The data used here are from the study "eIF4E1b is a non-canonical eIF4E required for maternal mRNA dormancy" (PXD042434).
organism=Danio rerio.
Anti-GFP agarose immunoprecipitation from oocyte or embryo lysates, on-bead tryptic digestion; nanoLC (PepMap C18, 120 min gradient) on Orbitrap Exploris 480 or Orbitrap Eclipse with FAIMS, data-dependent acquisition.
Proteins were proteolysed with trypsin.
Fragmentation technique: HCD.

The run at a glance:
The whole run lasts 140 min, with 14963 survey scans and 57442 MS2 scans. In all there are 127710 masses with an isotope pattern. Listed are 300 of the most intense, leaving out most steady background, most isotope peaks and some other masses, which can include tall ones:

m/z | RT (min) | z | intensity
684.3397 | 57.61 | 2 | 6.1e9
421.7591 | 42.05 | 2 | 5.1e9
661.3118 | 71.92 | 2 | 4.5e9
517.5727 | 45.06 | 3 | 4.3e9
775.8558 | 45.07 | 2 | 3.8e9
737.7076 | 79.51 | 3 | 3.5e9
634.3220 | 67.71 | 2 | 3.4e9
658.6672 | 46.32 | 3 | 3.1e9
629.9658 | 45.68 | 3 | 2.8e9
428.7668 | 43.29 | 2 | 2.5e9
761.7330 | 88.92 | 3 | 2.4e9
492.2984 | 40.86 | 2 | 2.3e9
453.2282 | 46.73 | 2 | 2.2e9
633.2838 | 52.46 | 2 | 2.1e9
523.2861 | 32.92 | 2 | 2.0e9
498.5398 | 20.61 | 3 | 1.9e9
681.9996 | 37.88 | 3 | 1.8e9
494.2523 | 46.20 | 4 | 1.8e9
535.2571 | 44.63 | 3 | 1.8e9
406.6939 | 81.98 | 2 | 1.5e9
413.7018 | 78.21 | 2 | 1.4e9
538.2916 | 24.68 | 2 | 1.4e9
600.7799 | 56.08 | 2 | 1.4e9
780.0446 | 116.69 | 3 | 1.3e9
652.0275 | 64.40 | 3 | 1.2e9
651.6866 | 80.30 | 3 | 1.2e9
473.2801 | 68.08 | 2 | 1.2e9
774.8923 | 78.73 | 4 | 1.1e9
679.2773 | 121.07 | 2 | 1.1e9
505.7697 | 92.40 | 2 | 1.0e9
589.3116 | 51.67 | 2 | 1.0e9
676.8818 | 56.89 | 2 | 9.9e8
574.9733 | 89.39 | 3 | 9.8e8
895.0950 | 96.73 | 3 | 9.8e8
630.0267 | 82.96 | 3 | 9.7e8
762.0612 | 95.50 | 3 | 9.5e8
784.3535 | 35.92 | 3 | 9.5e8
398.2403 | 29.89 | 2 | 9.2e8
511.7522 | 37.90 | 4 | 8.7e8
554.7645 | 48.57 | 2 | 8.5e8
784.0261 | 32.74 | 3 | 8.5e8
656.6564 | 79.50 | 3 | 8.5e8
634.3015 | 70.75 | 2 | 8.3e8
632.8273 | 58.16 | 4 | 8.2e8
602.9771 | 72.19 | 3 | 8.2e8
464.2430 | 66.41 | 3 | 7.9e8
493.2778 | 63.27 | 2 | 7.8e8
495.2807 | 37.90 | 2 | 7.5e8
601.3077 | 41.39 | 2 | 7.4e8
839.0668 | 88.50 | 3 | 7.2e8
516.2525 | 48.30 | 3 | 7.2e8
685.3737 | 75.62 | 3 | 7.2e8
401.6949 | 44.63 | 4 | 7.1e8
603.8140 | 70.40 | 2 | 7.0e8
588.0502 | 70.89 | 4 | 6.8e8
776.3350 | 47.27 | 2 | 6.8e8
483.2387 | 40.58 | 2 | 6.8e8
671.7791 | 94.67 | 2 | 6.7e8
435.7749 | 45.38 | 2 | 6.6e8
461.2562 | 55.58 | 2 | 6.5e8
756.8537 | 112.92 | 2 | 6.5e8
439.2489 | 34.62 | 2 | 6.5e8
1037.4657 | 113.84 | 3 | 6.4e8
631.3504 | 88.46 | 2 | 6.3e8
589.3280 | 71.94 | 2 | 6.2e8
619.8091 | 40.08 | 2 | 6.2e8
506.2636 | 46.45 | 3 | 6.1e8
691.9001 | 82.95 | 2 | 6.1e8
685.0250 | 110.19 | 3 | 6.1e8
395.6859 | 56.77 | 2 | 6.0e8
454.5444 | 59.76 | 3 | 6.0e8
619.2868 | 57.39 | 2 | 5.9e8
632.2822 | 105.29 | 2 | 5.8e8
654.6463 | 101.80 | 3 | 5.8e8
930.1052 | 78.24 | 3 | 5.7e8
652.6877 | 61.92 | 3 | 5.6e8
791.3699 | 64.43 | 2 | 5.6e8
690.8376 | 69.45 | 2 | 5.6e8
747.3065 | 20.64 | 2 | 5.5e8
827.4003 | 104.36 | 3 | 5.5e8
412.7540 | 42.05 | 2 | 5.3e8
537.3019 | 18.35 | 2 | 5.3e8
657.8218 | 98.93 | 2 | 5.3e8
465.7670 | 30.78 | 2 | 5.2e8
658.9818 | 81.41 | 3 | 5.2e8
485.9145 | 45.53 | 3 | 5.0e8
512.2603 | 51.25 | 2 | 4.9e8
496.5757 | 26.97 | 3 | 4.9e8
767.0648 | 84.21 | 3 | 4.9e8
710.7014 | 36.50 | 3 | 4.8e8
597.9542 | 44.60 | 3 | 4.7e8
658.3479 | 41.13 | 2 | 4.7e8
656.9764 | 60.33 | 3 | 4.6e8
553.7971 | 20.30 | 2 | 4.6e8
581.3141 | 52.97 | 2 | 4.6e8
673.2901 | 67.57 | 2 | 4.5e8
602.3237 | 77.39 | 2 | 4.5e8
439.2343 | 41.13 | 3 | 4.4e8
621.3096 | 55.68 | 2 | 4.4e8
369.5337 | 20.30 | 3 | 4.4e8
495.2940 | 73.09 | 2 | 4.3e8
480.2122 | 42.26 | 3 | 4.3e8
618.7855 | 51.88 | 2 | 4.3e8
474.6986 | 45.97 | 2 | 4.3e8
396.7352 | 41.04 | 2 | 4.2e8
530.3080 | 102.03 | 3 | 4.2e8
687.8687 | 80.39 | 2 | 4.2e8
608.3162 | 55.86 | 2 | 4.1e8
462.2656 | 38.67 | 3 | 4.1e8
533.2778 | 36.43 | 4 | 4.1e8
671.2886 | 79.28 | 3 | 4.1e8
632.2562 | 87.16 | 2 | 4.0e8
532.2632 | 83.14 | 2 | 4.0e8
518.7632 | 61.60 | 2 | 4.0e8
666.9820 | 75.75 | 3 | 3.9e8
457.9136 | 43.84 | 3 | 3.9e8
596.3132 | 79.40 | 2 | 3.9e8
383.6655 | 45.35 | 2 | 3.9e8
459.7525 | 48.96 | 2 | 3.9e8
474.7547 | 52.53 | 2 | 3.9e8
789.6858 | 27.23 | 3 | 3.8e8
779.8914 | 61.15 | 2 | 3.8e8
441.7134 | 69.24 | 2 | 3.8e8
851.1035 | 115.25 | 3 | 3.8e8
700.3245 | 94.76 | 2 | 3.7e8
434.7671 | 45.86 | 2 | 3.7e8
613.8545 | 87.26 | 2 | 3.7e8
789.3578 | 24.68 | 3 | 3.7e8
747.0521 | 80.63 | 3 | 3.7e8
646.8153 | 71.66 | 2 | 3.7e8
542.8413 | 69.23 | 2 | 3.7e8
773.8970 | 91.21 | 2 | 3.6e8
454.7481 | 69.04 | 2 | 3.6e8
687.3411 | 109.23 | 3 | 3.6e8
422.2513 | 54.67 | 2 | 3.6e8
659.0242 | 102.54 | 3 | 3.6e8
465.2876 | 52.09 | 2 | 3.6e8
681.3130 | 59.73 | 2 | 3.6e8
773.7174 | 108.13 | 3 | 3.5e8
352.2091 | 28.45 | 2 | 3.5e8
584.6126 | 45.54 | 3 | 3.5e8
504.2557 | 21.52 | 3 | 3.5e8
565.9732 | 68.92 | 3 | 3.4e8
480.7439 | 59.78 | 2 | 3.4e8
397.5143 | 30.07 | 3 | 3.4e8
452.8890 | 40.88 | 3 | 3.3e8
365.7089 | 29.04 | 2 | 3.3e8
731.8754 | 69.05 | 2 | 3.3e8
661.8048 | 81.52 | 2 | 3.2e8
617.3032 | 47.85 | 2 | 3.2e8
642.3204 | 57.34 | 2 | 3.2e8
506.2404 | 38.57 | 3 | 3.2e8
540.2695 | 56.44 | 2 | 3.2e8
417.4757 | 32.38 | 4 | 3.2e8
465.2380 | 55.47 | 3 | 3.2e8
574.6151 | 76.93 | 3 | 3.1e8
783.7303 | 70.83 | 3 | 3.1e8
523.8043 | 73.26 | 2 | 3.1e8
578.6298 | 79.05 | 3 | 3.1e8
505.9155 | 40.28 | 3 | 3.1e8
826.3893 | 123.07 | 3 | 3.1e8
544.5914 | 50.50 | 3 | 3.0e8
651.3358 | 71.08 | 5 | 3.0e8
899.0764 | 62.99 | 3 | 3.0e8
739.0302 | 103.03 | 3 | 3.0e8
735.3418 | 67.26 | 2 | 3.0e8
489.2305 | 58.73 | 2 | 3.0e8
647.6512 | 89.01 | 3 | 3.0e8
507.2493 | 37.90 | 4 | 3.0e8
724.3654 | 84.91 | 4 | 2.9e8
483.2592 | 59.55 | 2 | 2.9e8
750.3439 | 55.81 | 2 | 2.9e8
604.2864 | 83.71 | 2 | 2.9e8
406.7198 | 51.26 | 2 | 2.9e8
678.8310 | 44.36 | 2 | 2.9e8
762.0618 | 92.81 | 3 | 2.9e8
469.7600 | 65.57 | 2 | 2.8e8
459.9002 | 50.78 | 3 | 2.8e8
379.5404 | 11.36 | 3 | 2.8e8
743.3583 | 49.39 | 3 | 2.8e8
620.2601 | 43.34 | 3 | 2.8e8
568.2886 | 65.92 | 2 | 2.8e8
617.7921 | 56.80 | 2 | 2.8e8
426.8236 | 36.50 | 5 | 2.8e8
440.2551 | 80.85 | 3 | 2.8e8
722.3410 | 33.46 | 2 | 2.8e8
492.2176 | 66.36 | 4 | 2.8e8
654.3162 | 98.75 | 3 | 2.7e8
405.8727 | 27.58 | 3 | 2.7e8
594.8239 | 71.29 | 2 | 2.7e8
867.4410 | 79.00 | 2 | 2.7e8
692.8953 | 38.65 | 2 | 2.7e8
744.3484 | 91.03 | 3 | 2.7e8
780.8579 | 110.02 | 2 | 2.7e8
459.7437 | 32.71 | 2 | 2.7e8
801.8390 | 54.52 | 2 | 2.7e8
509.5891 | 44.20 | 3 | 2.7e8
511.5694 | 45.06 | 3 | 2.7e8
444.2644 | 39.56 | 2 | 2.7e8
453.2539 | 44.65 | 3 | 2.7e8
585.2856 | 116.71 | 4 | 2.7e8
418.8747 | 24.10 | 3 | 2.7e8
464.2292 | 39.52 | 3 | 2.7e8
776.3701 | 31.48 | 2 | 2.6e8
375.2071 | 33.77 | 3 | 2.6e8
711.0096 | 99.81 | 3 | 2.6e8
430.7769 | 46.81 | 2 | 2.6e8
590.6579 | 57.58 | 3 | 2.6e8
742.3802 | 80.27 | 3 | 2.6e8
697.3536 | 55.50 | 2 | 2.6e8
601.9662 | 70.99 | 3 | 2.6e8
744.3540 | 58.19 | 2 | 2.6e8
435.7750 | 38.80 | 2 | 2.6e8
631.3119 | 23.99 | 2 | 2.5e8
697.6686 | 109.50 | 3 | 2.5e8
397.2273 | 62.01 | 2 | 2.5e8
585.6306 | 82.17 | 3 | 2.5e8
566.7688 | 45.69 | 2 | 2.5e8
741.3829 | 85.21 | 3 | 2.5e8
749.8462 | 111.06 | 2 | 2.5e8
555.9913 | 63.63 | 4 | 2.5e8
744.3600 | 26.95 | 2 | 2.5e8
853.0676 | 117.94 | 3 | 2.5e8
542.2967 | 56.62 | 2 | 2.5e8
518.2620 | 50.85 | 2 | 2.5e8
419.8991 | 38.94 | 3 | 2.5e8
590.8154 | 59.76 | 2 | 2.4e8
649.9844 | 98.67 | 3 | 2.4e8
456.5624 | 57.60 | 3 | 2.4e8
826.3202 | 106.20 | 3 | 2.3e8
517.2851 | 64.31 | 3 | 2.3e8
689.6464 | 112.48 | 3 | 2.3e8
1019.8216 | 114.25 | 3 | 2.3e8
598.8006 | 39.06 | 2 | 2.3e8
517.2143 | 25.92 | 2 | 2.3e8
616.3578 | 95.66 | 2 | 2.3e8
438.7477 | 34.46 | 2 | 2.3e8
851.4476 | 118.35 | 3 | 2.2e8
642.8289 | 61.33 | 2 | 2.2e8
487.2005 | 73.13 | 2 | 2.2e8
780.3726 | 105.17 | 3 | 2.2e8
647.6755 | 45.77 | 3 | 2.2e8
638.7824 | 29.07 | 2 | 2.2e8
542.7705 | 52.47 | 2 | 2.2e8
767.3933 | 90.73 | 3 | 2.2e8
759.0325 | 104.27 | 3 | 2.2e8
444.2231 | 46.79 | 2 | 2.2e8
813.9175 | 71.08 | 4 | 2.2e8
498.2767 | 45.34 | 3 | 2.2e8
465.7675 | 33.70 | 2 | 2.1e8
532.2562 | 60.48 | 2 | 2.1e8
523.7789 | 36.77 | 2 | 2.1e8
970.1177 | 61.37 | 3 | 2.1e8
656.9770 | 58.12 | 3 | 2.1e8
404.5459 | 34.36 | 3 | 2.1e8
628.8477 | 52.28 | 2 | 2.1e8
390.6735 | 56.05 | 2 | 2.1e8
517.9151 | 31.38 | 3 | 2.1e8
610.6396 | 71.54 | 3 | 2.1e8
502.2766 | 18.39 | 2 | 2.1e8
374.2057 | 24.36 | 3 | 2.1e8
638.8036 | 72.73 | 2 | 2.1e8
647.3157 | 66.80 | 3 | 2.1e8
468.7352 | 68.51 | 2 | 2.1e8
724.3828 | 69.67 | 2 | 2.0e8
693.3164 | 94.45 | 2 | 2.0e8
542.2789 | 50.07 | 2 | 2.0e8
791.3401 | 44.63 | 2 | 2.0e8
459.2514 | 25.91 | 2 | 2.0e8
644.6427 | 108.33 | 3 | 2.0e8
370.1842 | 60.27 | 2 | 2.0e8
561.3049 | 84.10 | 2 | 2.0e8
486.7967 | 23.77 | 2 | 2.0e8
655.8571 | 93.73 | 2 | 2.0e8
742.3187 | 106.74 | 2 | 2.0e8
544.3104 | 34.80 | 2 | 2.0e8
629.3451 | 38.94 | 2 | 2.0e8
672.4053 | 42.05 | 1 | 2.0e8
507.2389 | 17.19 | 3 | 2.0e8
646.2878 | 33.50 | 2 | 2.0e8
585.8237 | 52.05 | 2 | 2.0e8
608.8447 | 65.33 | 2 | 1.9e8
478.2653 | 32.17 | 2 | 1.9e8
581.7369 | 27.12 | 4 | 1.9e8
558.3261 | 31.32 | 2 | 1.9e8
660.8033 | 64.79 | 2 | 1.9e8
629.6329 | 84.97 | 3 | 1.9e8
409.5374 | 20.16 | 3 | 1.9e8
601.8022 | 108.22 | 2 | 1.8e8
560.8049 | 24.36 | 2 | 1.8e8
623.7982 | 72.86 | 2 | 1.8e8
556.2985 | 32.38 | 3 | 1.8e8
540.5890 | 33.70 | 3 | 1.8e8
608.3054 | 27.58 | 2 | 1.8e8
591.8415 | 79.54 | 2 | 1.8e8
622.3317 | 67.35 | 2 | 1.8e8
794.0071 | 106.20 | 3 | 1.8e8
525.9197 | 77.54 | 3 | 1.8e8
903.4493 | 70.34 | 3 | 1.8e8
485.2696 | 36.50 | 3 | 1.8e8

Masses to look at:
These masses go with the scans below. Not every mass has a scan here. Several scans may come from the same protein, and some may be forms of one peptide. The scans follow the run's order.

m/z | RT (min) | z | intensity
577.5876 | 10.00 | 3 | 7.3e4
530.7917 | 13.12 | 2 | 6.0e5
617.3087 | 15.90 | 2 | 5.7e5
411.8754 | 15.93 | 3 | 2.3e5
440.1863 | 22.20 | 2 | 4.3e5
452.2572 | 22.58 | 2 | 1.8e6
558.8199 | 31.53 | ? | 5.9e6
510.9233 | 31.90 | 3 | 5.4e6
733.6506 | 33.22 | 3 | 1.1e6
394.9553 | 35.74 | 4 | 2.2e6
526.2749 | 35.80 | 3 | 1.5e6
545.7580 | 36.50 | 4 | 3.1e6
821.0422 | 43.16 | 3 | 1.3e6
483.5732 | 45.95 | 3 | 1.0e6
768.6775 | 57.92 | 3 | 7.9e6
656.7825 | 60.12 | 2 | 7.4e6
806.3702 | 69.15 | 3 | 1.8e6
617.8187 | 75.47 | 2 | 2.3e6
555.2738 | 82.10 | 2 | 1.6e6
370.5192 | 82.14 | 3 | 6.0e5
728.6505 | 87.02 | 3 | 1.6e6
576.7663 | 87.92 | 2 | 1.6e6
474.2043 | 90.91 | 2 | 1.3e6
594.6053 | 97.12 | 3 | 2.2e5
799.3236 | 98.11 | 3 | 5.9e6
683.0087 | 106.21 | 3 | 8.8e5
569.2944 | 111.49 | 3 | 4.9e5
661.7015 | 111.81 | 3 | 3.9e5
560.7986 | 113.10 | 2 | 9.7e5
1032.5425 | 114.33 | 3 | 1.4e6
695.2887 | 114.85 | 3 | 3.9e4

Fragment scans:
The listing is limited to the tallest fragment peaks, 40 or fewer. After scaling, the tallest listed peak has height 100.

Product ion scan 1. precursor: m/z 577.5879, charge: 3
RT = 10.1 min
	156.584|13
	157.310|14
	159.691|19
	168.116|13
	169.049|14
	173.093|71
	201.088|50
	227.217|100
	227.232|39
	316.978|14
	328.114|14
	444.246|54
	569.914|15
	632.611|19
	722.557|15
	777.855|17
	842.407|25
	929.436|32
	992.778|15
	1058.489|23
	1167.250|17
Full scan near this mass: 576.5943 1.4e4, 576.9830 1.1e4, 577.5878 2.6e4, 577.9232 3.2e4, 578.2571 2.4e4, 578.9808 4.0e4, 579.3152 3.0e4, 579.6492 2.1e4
Rank 1: AEAGESQESSSSHPAEK, probability 90%
From: Protein TMED8 isoform X1 (tmed8, A0A2R8QAR5)
Fragment matches: 173.093 a2; 444.246 y4; 201.088 b2; 929.436 y9; 842.407 y8; 1058.489 y10

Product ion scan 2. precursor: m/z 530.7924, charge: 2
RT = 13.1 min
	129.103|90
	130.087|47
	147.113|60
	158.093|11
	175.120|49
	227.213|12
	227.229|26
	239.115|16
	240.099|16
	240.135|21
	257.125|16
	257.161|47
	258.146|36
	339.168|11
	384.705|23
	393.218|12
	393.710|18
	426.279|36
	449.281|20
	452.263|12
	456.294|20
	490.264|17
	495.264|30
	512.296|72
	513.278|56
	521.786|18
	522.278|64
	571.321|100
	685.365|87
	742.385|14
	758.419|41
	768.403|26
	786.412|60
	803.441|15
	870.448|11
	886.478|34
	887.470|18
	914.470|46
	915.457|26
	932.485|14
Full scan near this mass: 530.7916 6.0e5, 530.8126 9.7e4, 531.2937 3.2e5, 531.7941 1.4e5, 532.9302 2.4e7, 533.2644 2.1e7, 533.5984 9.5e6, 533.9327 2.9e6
Rank 1: RLSVDNTQK, probability 99%
From: Solute carrier family 43 member 2b isoform X1 (slc43a2b, A0ACD6B803)
Fragment matches: 571.321 b5; 129.103 y1-18; 685.365 b6; 522.278 precursor-17^2; 786.412 b7; 147.113 y1; 130.087 y1-17; 257.161 y2-18; 914.470 b8; 758.419 a7; 258.146 y2-17; 886.478 a8; 768.403 b7-18; 384.705 b7-18^2; 456.294 b4; 393.710 b7^2; 521.786 precursor-18^2; 490.264 y4

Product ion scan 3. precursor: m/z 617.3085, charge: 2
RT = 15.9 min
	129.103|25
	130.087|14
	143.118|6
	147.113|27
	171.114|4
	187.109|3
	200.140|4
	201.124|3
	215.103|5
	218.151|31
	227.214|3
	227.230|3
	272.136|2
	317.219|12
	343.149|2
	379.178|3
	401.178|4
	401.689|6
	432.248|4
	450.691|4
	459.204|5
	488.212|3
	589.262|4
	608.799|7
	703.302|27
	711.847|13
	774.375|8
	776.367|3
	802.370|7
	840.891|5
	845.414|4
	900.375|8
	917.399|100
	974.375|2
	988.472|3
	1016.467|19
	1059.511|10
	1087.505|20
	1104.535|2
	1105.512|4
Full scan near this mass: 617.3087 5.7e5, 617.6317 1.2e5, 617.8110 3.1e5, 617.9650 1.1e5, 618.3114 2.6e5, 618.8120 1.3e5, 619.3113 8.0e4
Rank 1: RDESTNVDVAK, probability 99%
From: Annexin (anxa3b, Q5U369)
Fragment matches: 917.399 b8; 218.151 y2; 703.302 b6; 147.113 y1; 129.103 y1-18; 1087.505 b10; 1016.467 b9; 130.087 y1-17; 317.219 y3; 1059.511 a10; 900.375 b8-17; 774.375 a7; 802.370 b7; 608.799 precursor-17^2; 143.118 int VA-28; 401.689 b7^2; 459.204 b8^2; 215.103 int VD; 200.140 y2-18; 589.262 b5; 450.691 b8-17^2; 432.248 y4; 171.114 int VA; 401.178 b3; 488.212 b4; 988.472 a9; 187.109 int VD-28; 201.124 y2-17; 343.149 b6-18^2; 272.136 b2

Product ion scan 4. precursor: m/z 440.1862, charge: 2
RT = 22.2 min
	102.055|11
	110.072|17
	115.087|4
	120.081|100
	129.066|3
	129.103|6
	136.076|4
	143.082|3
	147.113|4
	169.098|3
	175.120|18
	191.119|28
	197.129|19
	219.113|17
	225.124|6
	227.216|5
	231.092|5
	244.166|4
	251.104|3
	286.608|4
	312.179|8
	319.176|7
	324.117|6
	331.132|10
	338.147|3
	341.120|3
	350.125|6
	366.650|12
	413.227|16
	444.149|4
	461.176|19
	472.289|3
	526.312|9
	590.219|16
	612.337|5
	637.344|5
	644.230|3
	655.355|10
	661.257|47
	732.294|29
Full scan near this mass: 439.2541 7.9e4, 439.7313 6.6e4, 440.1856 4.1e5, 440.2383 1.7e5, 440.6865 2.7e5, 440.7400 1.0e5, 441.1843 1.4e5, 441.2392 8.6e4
Rank 1: FAAEHC[+45.9877]R, probability 90%
From: Pyruvate dehydrogenase E1 subunit alpha 1a isoform X1 (pdha1a, A0AC58JI97)
Fragment matches: 120.081 imm. F; 661.257 y5; 732.294 y6; 191.119 a2; 461.176 y3; 175.120 y1; 110.072 imm. H; 219.113 b2; 590.219 y4; 366.650 y6^2; 102.055 imm. E; 331.132 y5^2; 324.117 y2; 286.608 y4-18^2; 444.149 y3-17; 115.087 int AA-28; 644.230 y5-17; 338.147 int AEH; 143.082 int AA

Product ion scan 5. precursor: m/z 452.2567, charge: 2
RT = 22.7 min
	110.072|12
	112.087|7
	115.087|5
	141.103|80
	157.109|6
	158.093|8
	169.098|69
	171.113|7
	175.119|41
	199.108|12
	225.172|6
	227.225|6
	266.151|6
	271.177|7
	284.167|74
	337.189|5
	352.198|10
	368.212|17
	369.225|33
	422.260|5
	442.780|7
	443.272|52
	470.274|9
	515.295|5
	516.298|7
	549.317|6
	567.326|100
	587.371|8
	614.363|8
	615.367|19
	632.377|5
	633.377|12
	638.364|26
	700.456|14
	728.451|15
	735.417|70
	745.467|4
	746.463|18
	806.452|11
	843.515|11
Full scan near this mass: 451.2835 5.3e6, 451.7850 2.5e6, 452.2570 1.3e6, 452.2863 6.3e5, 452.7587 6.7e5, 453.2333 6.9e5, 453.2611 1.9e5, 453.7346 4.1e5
Rank 1: not identified

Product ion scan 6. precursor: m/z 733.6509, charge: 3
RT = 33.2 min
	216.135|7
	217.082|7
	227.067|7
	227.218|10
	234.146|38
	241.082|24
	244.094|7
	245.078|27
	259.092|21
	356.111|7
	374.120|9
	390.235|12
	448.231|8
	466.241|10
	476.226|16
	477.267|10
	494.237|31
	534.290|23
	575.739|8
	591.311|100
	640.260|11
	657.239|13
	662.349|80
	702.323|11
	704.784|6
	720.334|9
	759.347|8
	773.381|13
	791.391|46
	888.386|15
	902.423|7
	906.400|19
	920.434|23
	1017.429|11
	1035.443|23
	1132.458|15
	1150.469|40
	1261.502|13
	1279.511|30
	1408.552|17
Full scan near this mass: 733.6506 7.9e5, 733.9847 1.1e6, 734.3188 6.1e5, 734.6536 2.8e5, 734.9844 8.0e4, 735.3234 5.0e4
Rank 1: ENLHPEGEEDEEEAGGSGVSK, probability 99%
From: PCNA-associated factor (pclaf, A0AC58IWD0)
Fragment matches: 591.311 y7; 662.349 y8; 791.391 y9; 1150.469 b10; 234.146 y2; 494.237 b4; 1279.511 b11; 245.078 int ED; 241.082 int EE-18; 920.434 y10; 1035.443 b9; 534.290 y6; 259.092 int EE; 906.400 b8; 1408.552 b12; 476.226 b4-18; 1132.458 b10-18; 888.386 b8-18; 657.239 int PEGEED; 1261.502 b11-18; 773.381 y9-18; 390.235 y4; 1017.429 b9-18; 640.260 b11^2; 702.323 b6-18; 477.267 y5; 466.241 a4; 720.334 b6; 374.120 int EED; 575.739 b10^2; 759.347 b7-18; 902.423 y10-18; 217.082 int ED-28; 244.094 b2; 356.111 int EED-18; 216.135 y2-18; 227.067 b2-17; 704.784 b12^2

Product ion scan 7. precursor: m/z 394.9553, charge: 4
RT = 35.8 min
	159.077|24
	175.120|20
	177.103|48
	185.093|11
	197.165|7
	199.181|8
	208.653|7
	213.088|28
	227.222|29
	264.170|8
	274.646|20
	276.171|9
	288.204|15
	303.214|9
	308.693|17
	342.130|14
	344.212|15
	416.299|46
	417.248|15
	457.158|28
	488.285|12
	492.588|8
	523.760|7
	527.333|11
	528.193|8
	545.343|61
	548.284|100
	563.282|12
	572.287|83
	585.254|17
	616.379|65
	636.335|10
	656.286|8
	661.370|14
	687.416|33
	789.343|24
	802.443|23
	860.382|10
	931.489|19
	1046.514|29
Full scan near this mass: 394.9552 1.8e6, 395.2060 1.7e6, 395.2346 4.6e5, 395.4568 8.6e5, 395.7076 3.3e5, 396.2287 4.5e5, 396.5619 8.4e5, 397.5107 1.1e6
Rank 1: TGFKPDEDAAELRK, probability 99%
From: Annexin (anxa3b, Q5U369)
Fragment matches: 572.287 y10^2; 616.379 y5; 545.343 y4; 416.299 y3; 687.416 y6; 1046.514 y9; 457.158 int PDED; 213.088 int PD; 159.077 b2; 802.443 y7; 931.489 y8; 308.693 y5^2; 344.212 y6^2; 342.130 int PDE; 563.282 y10-18^2; 185.093 int PD-28; 527.333 y4-18; 636.335 y11^2; 276.171 int FK; 303.214 y2; 492.588 y13^3; 264.170 y4-18^2; 528.193 int PDEDA; 523.760 y9^2; 208.653 y3^2

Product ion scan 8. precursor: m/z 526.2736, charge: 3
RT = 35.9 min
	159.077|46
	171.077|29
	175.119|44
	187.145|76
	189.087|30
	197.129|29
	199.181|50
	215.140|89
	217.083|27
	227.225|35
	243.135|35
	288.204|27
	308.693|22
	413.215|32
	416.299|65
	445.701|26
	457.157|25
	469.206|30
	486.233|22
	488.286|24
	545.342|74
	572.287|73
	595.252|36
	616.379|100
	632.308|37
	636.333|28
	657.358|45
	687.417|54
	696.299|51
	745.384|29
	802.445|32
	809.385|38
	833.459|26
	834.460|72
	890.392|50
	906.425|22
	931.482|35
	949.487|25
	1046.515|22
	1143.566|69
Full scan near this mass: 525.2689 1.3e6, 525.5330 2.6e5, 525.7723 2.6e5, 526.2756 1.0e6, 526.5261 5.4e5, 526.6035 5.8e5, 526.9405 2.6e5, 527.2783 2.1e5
The same neutral mass as scan 7, at another charge and at about the same time. The peaks in common include that scan's y5, y5^2, y6, y7, y8, y9, y10^2 and y11^2.
Rank 1: TGFKPDEDAAELRK, probability 99%
From: Annexin (anxa3b, Q5U369)
Fragment matches: 616.379 y5; 215.140 int EL-28; 545.342 y4; 572.287 y10^2; 1143.566 y10; 416.299 y3; 687.417 y6; 890.392 b8; 159.077 b2; 931.482 y8; 243.135 int EL; 802.445 y7; 636.333 y11^2; 445.701 b8^2; 457.157 int PDED; 308.693 y5^2; 1046.515 y9

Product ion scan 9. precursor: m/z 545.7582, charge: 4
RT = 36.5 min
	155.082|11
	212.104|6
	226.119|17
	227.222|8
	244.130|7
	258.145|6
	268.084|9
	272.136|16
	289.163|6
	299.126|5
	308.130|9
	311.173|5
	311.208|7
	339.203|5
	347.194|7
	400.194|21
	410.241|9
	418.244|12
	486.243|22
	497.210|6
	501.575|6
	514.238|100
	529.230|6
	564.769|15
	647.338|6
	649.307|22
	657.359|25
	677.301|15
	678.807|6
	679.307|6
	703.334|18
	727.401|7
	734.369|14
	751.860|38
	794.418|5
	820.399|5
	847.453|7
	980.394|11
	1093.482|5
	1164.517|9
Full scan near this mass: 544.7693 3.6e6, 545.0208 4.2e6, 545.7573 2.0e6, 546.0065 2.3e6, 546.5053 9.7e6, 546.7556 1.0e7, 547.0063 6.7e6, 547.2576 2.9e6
Rank 1: none found

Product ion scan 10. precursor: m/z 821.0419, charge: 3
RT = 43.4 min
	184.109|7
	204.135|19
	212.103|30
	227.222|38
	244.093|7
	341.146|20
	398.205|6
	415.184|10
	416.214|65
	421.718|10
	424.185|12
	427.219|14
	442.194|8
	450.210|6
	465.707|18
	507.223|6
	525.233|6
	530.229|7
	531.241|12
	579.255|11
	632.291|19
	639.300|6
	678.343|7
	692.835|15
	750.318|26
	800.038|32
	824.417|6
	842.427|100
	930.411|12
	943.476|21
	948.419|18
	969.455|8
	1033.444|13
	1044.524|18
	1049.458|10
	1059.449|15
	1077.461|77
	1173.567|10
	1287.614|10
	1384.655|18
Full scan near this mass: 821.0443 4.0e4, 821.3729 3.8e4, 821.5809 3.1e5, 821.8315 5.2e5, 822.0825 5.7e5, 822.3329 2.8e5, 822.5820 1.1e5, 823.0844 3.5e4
Rank 1: TPNHEGGGPTEPNETTPLTDPDGK, probability 99%
From: Neural cell adhesion molecule 1a isoform X5 (ncam1a, A0AB32TEF7)
Fragment matches: 842.427 y8; 1077.461 b11; 416.214 y4; 212.103 int PN; 750.318 b8; 943.476 y9; 341.146 int EPN; 204.135 y2; 632.291 y6; 1044.524 y10; 1384.655 y13; 465.707 b10-18^2; 948.419 b10; 1059.449 b11-18; 692.835 y13^2; 427.219 int PLTD; 930.411 b10-18; 424.185 b9^2; 531.241 y5; 579.255 b5; 415.184 b9-18^2; 1173.567 y11; 421.718 y8^2; 1287.614 y12; 442.194 int TEPN; 530.229 b11-18^2; 184.109 int PN-28; 244.093 int NE; 824.417 y8-18; 639.300 int PLTDPD; 450.210 b4; 398.205 y4-18

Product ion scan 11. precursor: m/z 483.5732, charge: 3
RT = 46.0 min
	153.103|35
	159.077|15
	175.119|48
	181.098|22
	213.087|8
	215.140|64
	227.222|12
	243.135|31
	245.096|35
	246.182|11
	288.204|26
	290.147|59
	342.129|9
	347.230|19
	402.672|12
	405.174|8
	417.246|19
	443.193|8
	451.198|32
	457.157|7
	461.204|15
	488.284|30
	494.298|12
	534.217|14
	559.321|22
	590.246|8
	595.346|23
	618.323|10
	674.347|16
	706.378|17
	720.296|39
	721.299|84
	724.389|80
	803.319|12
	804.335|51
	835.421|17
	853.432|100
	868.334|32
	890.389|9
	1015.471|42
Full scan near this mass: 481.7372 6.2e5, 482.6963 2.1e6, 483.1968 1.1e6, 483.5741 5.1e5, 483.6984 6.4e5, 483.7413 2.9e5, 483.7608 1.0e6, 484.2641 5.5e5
Relative to scan 7, the neutral mass is about 128.09 Da lighter. Recurring here: scan 7's b2. Shifted by that mass: scan 7's y2 to 175.119 (y1 here), y3 to 288.204 (y2 here), y4 to 417.246 (y3 here), y5 to 488.284 (y4 here), y6 to 559.321 (y5 here).
Rank 1: TGFKPDEDAAELR, probability 99%
From: Annexin (anxa3b, Q5U369)
Fragment matches: 175.119 y1; 1015.471 y9; 451.198 y8-17^2; 488.284 y4; 288.204 y2; 559.321 y5; 417.246 y3; 674.347 y6; 159.077 b2; 890.389 b8; 342.129 int PDE; 457.157 int PDED

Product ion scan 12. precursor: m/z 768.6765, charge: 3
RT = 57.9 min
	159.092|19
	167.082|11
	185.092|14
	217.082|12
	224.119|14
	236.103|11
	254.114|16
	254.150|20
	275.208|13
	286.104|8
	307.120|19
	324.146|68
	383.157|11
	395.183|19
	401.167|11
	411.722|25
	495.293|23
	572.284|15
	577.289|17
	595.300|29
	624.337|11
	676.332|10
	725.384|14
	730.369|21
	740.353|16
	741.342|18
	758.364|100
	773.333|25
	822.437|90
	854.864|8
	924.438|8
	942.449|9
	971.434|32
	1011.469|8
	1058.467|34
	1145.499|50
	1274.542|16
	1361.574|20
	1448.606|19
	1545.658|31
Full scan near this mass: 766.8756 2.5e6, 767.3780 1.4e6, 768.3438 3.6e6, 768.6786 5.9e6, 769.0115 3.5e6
Rank 1: not identified

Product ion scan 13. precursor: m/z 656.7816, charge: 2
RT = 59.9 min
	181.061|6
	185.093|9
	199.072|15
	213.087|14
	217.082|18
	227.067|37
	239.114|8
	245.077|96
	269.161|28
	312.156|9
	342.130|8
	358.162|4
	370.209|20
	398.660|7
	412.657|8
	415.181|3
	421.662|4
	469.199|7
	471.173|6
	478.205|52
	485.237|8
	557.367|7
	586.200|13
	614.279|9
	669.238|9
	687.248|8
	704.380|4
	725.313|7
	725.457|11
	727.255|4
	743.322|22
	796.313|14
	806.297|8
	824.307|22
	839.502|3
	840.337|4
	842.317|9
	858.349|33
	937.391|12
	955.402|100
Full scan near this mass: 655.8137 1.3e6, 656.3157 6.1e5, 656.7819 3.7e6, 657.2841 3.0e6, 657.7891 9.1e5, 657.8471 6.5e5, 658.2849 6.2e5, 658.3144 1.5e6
Rank 1: EDIPDEEDTHL, probability 99%
From: Podocalyxin (podxl, Q5RHU2)
Fragment matches: 955.402 y8; 245.077 b2; 478.205 y8^2; 227.067 b2-18; 858.349 y7; 269.161 y2; 743.322 y6; 370.209 y3; 217.082 a2; 213.087 int PD; 586.200 int PDEED; 937.391 y8-18; 614.279 y5; 185.093 int PD-28; 485.237 y4; 239.114 int TH; 342.130 int PDE; 687.248 int PDEEDT; 725.313 y6-18; 469.199 y8-18^2; 471.173 int PDEE; 840.337 y7-18; 358.162 b3

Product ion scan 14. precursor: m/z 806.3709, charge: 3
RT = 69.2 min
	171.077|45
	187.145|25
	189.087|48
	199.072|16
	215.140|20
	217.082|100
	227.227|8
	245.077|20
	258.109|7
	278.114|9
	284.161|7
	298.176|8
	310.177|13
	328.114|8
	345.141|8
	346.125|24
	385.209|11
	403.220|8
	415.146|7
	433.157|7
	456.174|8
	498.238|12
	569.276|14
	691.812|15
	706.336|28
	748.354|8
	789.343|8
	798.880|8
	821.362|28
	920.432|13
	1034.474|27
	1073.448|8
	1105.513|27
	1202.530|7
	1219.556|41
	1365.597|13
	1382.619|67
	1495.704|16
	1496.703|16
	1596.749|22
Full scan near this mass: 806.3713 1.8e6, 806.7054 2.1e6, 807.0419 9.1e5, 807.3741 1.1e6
Rank 1: TDESSSTLTIYNANVDHAGMYK, probability 99%
From: Neural cell adhesion molecule 1a isoform X5 (ncam1a, A0AB32TEF7)
Fragment matches: 217.082 b2; 1382.619 y12; 189.087 a2; 1219.556 y11; 706.336 y6; 821.362 b8; 1105.513 y10; 1034.474 y9; 187.145 int TL-28; 346.125 b3; 1596.749 b15; 245.077 int DE; 215.140 int TL; 1496.703 y13+i; 199.072 b2-18; 1495.704 y13; 691.812 y12^2; 569.276 y5; 920.432 y8; 310.177 y2; 498.238 y4; 278.114 int YN; 328.114 b3-18; 748.354 y13^2; 798.880 y14^2; 403.220 int STLT; 415.146 b4-18; 433.157 b4; 1202.530 y11-17

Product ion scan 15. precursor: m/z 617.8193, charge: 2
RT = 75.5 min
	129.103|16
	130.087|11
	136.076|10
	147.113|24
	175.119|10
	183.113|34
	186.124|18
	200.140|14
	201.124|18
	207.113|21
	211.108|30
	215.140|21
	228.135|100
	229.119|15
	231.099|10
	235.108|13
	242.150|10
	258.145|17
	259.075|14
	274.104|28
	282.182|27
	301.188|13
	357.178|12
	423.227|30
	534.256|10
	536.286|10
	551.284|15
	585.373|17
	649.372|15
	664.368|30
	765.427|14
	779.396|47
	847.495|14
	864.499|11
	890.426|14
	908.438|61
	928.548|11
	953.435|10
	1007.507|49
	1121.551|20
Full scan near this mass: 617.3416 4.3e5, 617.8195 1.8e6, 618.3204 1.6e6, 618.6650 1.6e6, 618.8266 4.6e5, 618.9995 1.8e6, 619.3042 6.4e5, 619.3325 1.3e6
Rank 1: LNVEDLQFEK, probability 99%
From: Dehydrogenase/reductase SDR family member 12 (dhrs12, Q0D284)
Fragment matches: 228.135 b2; 908.438 y7; 1007.507 y8; 779.396 y6; 211.108 b2-17; 664.368 y5; 423.227 y3; 147.113 y1; 1121.551 y9; 201.124 int VE-28; 258.145 y2-18; 129.103 y1-18; 551.284 y4; 229.119 int VE; 200.140 a2; 890.426 y7-18; 357.178 int DLQ; 130.087 y1-17; 534.256 y4-17; 242.150 int LQ

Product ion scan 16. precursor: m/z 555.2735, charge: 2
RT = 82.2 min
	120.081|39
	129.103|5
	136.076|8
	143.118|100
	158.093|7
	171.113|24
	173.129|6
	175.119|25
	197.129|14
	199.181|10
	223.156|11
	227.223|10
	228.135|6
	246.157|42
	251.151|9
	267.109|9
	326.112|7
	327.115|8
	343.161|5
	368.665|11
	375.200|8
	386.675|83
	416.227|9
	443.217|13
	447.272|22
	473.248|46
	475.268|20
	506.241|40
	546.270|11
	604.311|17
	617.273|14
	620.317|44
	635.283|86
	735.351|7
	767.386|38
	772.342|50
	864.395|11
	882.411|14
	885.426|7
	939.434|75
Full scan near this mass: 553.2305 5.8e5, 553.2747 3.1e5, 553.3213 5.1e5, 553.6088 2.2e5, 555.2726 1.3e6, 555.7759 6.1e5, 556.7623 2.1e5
Rank 1: GIGDFFGGPSR, probability 99%
From: PCNA-associated factor (pclaf, A0AC58IWD0)
Fragment matches: 143.118 a2; 939.434 y9; 473.248 y5; 620.317 y6; 120.081 imm. F; 767.386 y7; 175.119 y1; 171.113 b2; 882.411 y8; 864.395 y8-18; 546.270 precursor-18^2; 416.227 y4; 158.093 y1-17; 228.135 b3; 343.161 b4

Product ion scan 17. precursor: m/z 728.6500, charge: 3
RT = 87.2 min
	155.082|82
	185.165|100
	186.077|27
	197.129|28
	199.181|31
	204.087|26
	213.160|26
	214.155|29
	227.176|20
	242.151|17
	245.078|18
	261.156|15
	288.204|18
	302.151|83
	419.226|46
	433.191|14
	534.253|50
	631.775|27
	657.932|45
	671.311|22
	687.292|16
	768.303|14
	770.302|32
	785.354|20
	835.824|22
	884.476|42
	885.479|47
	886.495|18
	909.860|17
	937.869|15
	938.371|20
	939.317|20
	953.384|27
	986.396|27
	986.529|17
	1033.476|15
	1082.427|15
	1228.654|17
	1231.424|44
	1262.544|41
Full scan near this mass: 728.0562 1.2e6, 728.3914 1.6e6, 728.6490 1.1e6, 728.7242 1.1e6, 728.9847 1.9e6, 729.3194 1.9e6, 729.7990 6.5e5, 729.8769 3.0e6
Rank 1: VIPGFMC[+45.9877]QGGDFTNHN[+0.9840]GTGGK, probability 90%
From: Peptidyl-prolyl cis-trans isomerase (ppiaa, A0A8M1PHT1)
Fragment matches: 185.165 a2; 302.151 int PGF; 155.082 int PG; 534.253 y6; 419.226 y5; 657.932 y19^3; 1262.544 y13; 770.302 y15^2; 953.384 b18-18^2; 986.396 y19^2; 631.775 y13^2; 213.160 b2; 835.824 y16^2; 671.311 y7; 938.371 y18^2+i; 785.354 y8; 687.292 y14-17^2; 937.869 y18^2; 1033.476 y10; 261.156 y3; 433.191 int PGFM

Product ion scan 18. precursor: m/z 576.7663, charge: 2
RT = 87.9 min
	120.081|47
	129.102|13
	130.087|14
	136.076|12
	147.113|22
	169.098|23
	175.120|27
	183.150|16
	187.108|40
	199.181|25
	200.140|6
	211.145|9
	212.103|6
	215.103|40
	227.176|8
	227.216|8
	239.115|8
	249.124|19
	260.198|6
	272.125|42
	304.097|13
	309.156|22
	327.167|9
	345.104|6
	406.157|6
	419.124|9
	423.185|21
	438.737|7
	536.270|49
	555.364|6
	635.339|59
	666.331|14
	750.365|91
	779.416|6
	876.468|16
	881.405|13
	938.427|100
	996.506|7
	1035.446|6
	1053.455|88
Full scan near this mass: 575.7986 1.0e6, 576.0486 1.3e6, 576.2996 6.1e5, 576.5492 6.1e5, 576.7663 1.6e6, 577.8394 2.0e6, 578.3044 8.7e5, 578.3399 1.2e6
Rank 1: VDGMDVLC[+45.9877]VR, probability 90%
From: Pyruvate dehydrogenase E1 subunit alpha 1a isoform X1 (pdha1a, A0AC58JI97)
Fragment matches: 938.427 y8; 750.365 y6; 1053.455 y9; 635.339 y5; 536.270 y4; 272.125 b3; 215.103 b2; 187.108 a2; 175.120 y1; 423.185 y3; 881.405 y7; 304.097 int DGM; 419.124 int DGMD; 1035.446 y9-18; 406.157 y3-17

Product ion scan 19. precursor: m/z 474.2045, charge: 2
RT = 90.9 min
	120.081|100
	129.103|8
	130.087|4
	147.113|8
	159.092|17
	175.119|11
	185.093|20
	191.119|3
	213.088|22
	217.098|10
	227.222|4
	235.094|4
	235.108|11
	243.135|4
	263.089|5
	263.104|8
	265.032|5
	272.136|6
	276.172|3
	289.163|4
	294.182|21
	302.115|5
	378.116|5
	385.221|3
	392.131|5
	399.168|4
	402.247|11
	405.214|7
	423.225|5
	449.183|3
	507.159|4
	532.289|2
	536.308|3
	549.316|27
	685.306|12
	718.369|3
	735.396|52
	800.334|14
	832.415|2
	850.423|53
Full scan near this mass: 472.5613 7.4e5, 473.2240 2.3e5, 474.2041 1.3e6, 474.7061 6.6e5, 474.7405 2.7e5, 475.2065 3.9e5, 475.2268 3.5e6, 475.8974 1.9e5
Rank 1: FDC[+45.9877]LEFK, probability 90%
From: Annexin (anxa3b, Q5U369)
Fragment matches: 120.081 imm. F; 294.182 y2; 800.334 y6; 685.306 y5; 235.108 a2; 263.104 b2; 147.113 y1; 129.103 y1-18; 405.214 y3-18; 378.116 int DC[+45.9877]L; 392.131 int C[+45.9877]LE; 423.225 y3; 130.087 y1-17; 507.159 int DC[+45.9877]LE; 536.308 y4; 276.172 y2-18

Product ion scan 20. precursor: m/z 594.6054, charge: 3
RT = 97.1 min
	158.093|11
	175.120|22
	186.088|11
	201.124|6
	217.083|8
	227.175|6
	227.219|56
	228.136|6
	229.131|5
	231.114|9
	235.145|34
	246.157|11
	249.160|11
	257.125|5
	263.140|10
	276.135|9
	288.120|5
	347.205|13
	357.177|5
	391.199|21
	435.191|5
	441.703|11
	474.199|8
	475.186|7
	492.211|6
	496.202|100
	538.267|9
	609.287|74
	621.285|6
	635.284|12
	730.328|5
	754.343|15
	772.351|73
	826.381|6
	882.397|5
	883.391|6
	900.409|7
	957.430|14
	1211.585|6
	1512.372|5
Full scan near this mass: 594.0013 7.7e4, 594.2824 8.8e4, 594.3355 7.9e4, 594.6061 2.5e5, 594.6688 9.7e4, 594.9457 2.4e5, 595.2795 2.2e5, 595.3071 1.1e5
Rank 1: YVQFTDAGQYLC[+45.9877]TAR, probability 90%
From: Neural cell adhesion molecule 1a isoform X5 (ncam1a, A0AB32TEF7)
Fragment matches: 496.202 y4; 609.287 y5; 772.351 y6; 235.145 a2; 175.120 y1; 391.199 b3; 754.343 b6; 957.430 y8; 347.205 y3; 246.157 y2; 186.088 int GQ; 441.703 y7-18^2; 158.093 y1-17; 263.140 b2; 538.267 b4; 276.135 int QF; 217.083 int TD; 900.409 y7; 883.391 y7-17; 492.211 int QFTD; 228.136 int VQ; 257.125 int AGQ; 288.120 int TDA; 882.397 b8; 229.131 y2-17; 435.191 int FTDA

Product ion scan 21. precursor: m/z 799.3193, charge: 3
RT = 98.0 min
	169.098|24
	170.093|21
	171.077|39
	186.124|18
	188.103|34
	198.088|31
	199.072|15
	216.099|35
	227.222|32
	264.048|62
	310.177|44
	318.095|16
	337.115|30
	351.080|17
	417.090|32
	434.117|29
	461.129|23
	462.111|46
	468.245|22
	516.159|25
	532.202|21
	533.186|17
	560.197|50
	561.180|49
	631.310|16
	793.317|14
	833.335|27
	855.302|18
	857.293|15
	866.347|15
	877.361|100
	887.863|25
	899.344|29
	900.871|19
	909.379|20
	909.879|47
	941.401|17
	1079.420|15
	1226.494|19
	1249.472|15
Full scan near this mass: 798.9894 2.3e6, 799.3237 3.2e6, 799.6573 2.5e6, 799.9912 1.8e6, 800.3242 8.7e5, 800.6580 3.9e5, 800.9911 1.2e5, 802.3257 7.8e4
Rank 1: unidentified

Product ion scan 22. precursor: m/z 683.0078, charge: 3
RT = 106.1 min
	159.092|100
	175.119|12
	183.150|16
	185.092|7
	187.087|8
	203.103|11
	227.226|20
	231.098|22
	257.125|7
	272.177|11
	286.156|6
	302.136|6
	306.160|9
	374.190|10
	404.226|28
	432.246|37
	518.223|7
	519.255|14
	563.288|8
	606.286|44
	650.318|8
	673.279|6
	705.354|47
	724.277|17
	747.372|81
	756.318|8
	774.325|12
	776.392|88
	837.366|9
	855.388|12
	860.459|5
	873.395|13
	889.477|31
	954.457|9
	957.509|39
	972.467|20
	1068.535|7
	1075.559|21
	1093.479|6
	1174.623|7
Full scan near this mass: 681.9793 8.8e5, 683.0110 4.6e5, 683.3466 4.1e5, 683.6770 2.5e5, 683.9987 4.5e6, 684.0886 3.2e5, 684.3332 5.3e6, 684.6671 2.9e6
Rank 1: TEAQGADTVVWLAVSDAASR, probability 99%
From: Dehydrogenase/reductase SDR family member 12 (dhrs12, Q0D284)
Fragment matches: 159.092 imm. W; 776.392 y8; 705.354 y7; 606.286 y6; 889.477 y9; 404.226 y4; 231.098 b2; 1075.559 y10; 972.467 b10; 519.255 y5; 873.395 b9; 175.119 y1; 774.325 b8; 855.388 b9-18; 203.103 a2; 954.457 b10-18; 756.318 b8-18; 1174.623 y11; 257.125 int AQG; 286.156 int VW; 673.279 b7; 302.136 b3
Looks chimeric with: WFGSDMLQQPLPSMPSTK/3 at m/z 684.00, with 432.246 y4; 563.288 y5; 650.318 y6; 724.277 b6; 747.372 y7; 837.366 b7; 860.459 y8; 957.509 y9; 1093.479 b9

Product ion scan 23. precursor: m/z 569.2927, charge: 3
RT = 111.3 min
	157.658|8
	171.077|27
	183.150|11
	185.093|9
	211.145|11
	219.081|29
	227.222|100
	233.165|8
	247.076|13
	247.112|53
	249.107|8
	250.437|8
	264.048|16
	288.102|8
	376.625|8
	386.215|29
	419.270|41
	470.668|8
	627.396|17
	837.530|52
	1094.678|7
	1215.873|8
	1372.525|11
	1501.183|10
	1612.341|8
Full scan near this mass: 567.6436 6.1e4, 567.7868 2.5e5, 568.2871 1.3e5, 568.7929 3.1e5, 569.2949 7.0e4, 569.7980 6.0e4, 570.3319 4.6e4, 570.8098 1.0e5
Rank 1: DMC[+45.9877]NVFLPIIKPGGR, probability 90%
From: carbonyl reductase (NADPH) (cbr1, Q7SYD0)
Fragment matches: 837.530 y8; 419.270 y8^2; 219.081 a2; 386.215 y4; 627.396 y6; 247.076 b2

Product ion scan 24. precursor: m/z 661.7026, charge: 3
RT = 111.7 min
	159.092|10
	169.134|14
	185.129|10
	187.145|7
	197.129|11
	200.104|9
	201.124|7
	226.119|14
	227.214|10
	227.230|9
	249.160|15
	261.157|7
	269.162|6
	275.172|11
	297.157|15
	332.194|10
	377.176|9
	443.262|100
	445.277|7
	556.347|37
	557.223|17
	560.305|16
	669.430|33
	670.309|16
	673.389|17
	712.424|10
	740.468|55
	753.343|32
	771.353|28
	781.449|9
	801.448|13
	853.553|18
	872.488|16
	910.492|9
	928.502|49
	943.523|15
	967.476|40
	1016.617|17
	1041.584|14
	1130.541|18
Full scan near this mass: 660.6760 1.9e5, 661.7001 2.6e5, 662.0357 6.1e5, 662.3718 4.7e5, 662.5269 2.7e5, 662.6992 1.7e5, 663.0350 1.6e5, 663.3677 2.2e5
Rank 1: SPDEGAITPVYLALLPAGAK, probability 98%
From: carbonyl reductase (NADPH) (cbr1, Q7SYD0)
Fragment matches: 443.262 y5; 740.468 y8; 967.476 b10; 556.347 y6; 669.430 y7; 753.343 b8-18; 771.353 b8; 853.553 y9; 1130.541 b11; 557.223 b6; 1016.617 y10; 670.309 b7; 297.157 int PAGA; 169.134 int PV-28; 226.119 int PAG; 197.129 int PV; 275.172 y3; 185.129 int AI; 200.104 int AGA; 201.124 y2-17

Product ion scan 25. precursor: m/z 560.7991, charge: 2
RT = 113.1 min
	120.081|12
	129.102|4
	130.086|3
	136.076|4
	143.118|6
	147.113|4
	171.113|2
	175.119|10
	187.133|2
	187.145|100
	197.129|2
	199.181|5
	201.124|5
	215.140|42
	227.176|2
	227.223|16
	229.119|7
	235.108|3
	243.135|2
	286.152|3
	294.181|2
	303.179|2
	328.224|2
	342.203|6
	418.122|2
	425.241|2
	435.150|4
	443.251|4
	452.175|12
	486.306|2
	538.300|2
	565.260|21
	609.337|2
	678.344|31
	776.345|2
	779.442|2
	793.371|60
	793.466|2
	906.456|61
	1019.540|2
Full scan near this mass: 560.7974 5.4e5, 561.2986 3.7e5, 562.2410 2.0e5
Rank 1: TLIDILC[+45.9877]QR, probability 90%
From: Annexin (anxa3b, Q5U369)
Fragment matches: 187.145 a2; 906.456 y7; 793.371 y6; 215.140 b2; 678.344 y5; 565.260 y4; 452.175 y3; 175.119 y1; 229.119 int ID; 342.203 int LID; 199.181 int LI-28; 201.124 int ID-28; 435.150 y3-17; 443.251 b4; 286.152 y2-17; 303.179 y2; 227.176 int LI; 328.224 b3; 197.129 b2-18; 776.345 y6-17; 1019.540 y8; 425.241 b4-18

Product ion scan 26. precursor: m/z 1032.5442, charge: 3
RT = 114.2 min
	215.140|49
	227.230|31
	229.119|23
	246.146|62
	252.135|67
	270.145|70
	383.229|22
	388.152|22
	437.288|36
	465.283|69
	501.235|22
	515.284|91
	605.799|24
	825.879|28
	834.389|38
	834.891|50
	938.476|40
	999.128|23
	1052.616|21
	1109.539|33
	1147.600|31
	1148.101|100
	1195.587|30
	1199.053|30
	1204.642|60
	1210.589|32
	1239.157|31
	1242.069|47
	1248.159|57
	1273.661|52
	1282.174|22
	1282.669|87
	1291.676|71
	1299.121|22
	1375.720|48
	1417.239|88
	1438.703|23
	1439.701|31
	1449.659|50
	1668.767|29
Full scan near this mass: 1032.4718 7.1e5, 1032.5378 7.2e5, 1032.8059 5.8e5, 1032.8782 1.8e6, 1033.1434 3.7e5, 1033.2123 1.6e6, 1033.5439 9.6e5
Rank 1: no confident match

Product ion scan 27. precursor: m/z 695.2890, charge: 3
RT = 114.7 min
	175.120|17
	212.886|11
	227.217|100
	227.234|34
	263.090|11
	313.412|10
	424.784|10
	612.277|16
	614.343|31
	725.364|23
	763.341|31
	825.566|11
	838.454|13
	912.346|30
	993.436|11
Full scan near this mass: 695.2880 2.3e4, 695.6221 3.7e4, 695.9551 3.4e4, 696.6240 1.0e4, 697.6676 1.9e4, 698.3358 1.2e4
Rank 1: ERPGDGILC[+45.9877]NAC[+45.9877]C[+45.9877]PGWVR, probability 90%
From: carbonyl reductase (NADPH) (cbr1, Q7SYD0)
Fragment matches: 614.343 y5; 763.341 y6; 912.346 y7; 725.364 b7; 175.120 y1; 612.277 b6; 838.454 b8; 263.090 int LC[+45.9877]

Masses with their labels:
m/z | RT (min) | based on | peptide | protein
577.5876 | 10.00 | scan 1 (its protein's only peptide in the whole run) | AEAGESQESSSSHPAEK | tmed8 (rests on one peptide)
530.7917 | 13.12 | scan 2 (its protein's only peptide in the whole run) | RLSVDNTQK | slc43a2b (rests on one peptide)
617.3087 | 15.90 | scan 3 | RDESTNVDVAK | anxa3b
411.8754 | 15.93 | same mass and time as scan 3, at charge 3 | RDESTNVDVAK | anxa3b
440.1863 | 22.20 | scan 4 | FAAEHC[+45.9877]R | pdha1a
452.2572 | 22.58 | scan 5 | unknown | -
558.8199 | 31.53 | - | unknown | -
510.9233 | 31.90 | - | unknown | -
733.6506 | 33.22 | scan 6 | ENLHPEGEEDEEEAGGSGVSK | pclaf
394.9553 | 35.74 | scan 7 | TGFKPDEDAAELRK | anxa3b
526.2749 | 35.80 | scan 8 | TGFKPDEDAAELRK | anxa3b
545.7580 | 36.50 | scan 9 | unknown | -
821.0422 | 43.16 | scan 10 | TPNHEGGGPTEPNETTPLTDPDGK | ncam1a
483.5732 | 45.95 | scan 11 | TGFKPDEDAAELR | anxa3b
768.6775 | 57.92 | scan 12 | unknown | -
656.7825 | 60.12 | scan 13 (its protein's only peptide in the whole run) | EDIPDEEDTHL | podxl (rests on one peptide)
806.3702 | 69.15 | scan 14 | TDESSSTLTIYNANVDHAGMYK | ncam1a
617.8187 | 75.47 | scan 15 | LNVEDLQFEK | dhrs12
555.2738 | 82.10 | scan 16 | GIGDFFGGPSR | pclaf
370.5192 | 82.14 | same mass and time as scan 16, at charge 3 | GIGDFFGGPSR | pclaf
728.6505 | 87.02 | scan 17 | VIPGFMC[+45.9877]QGGDFTNHN[+0.9840]GTGGK | ppiaa
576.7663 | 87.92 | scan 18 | VDGMDVLC[+45.9877]VR | pdha1a
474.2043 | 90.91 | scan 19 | FDC[+45.9877]LEFK | anxa3b
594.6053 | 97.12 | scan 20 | YVQFTDAGQYLC[+45.9877]TAR | ncam1a
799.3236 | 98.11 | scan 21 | unknown | -
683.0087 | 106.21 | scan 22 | TEAQGADTVVWLAVSDAASR | dhrs12
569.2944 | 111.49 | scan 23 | DMC[+45.9877]NVFLPIIKPGGR | cbr1
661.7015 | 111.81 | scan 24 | SPDEGAITPVYLALLPAGAK | cbr1
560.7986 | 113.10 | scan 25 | TLIDILC[+45.9877]QR | anxa3b
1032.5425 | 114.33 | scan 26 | unknown | -
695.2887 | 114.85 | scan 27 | ERPGDGILC[+45.9877]NAC[+45.9877]C[+45.9877]PGWVR | cbr1

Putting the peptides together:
- Scans 3, 7, 8, 11, 19 and 25: 5 peptides of Annexin (anxa3b, Q5U369). These scans cover residues 32-45, 56-64, 110-116 and 180-190 of its 340 residues.
- Scans 4 and 18: 2 peptides of Pyruvate dehydrogenase E1 subunit alpha 1a isoform X1 (pdha1a, A0AC58JI97). These scans cover residues 468-477 and 482-488 of its 604 residues.
- Scans 6 and 16: 2 peptides of PCNA-associated factor (pclaf, A0AC58IWD0). These scans cover residues 66-76 and 81-101 of its 118 residues.
- Scans 10, 14 and 20: 3 peptides of Neural cell adhesion molecule 1a isoform X5 (ncam1a, A0AB32TEF7). These scans cover residues 72-93, 378-392 and 791-814 of its 852 residues.
- Scans 15 and 22: 2 peptides of Dehydrogenase/reductase SDR family member 12 (dhrs12, Q0D284). These scans cover residues 183-192 and 254-273 of its 318 residues.
- Scans 23, 24 and 27: 3 peptides of carbonyl reductase (NADPH) (cbr1, Q7SYD0). These scans cover residues 119-133, 214-231 and 242-261 of its 276 residues.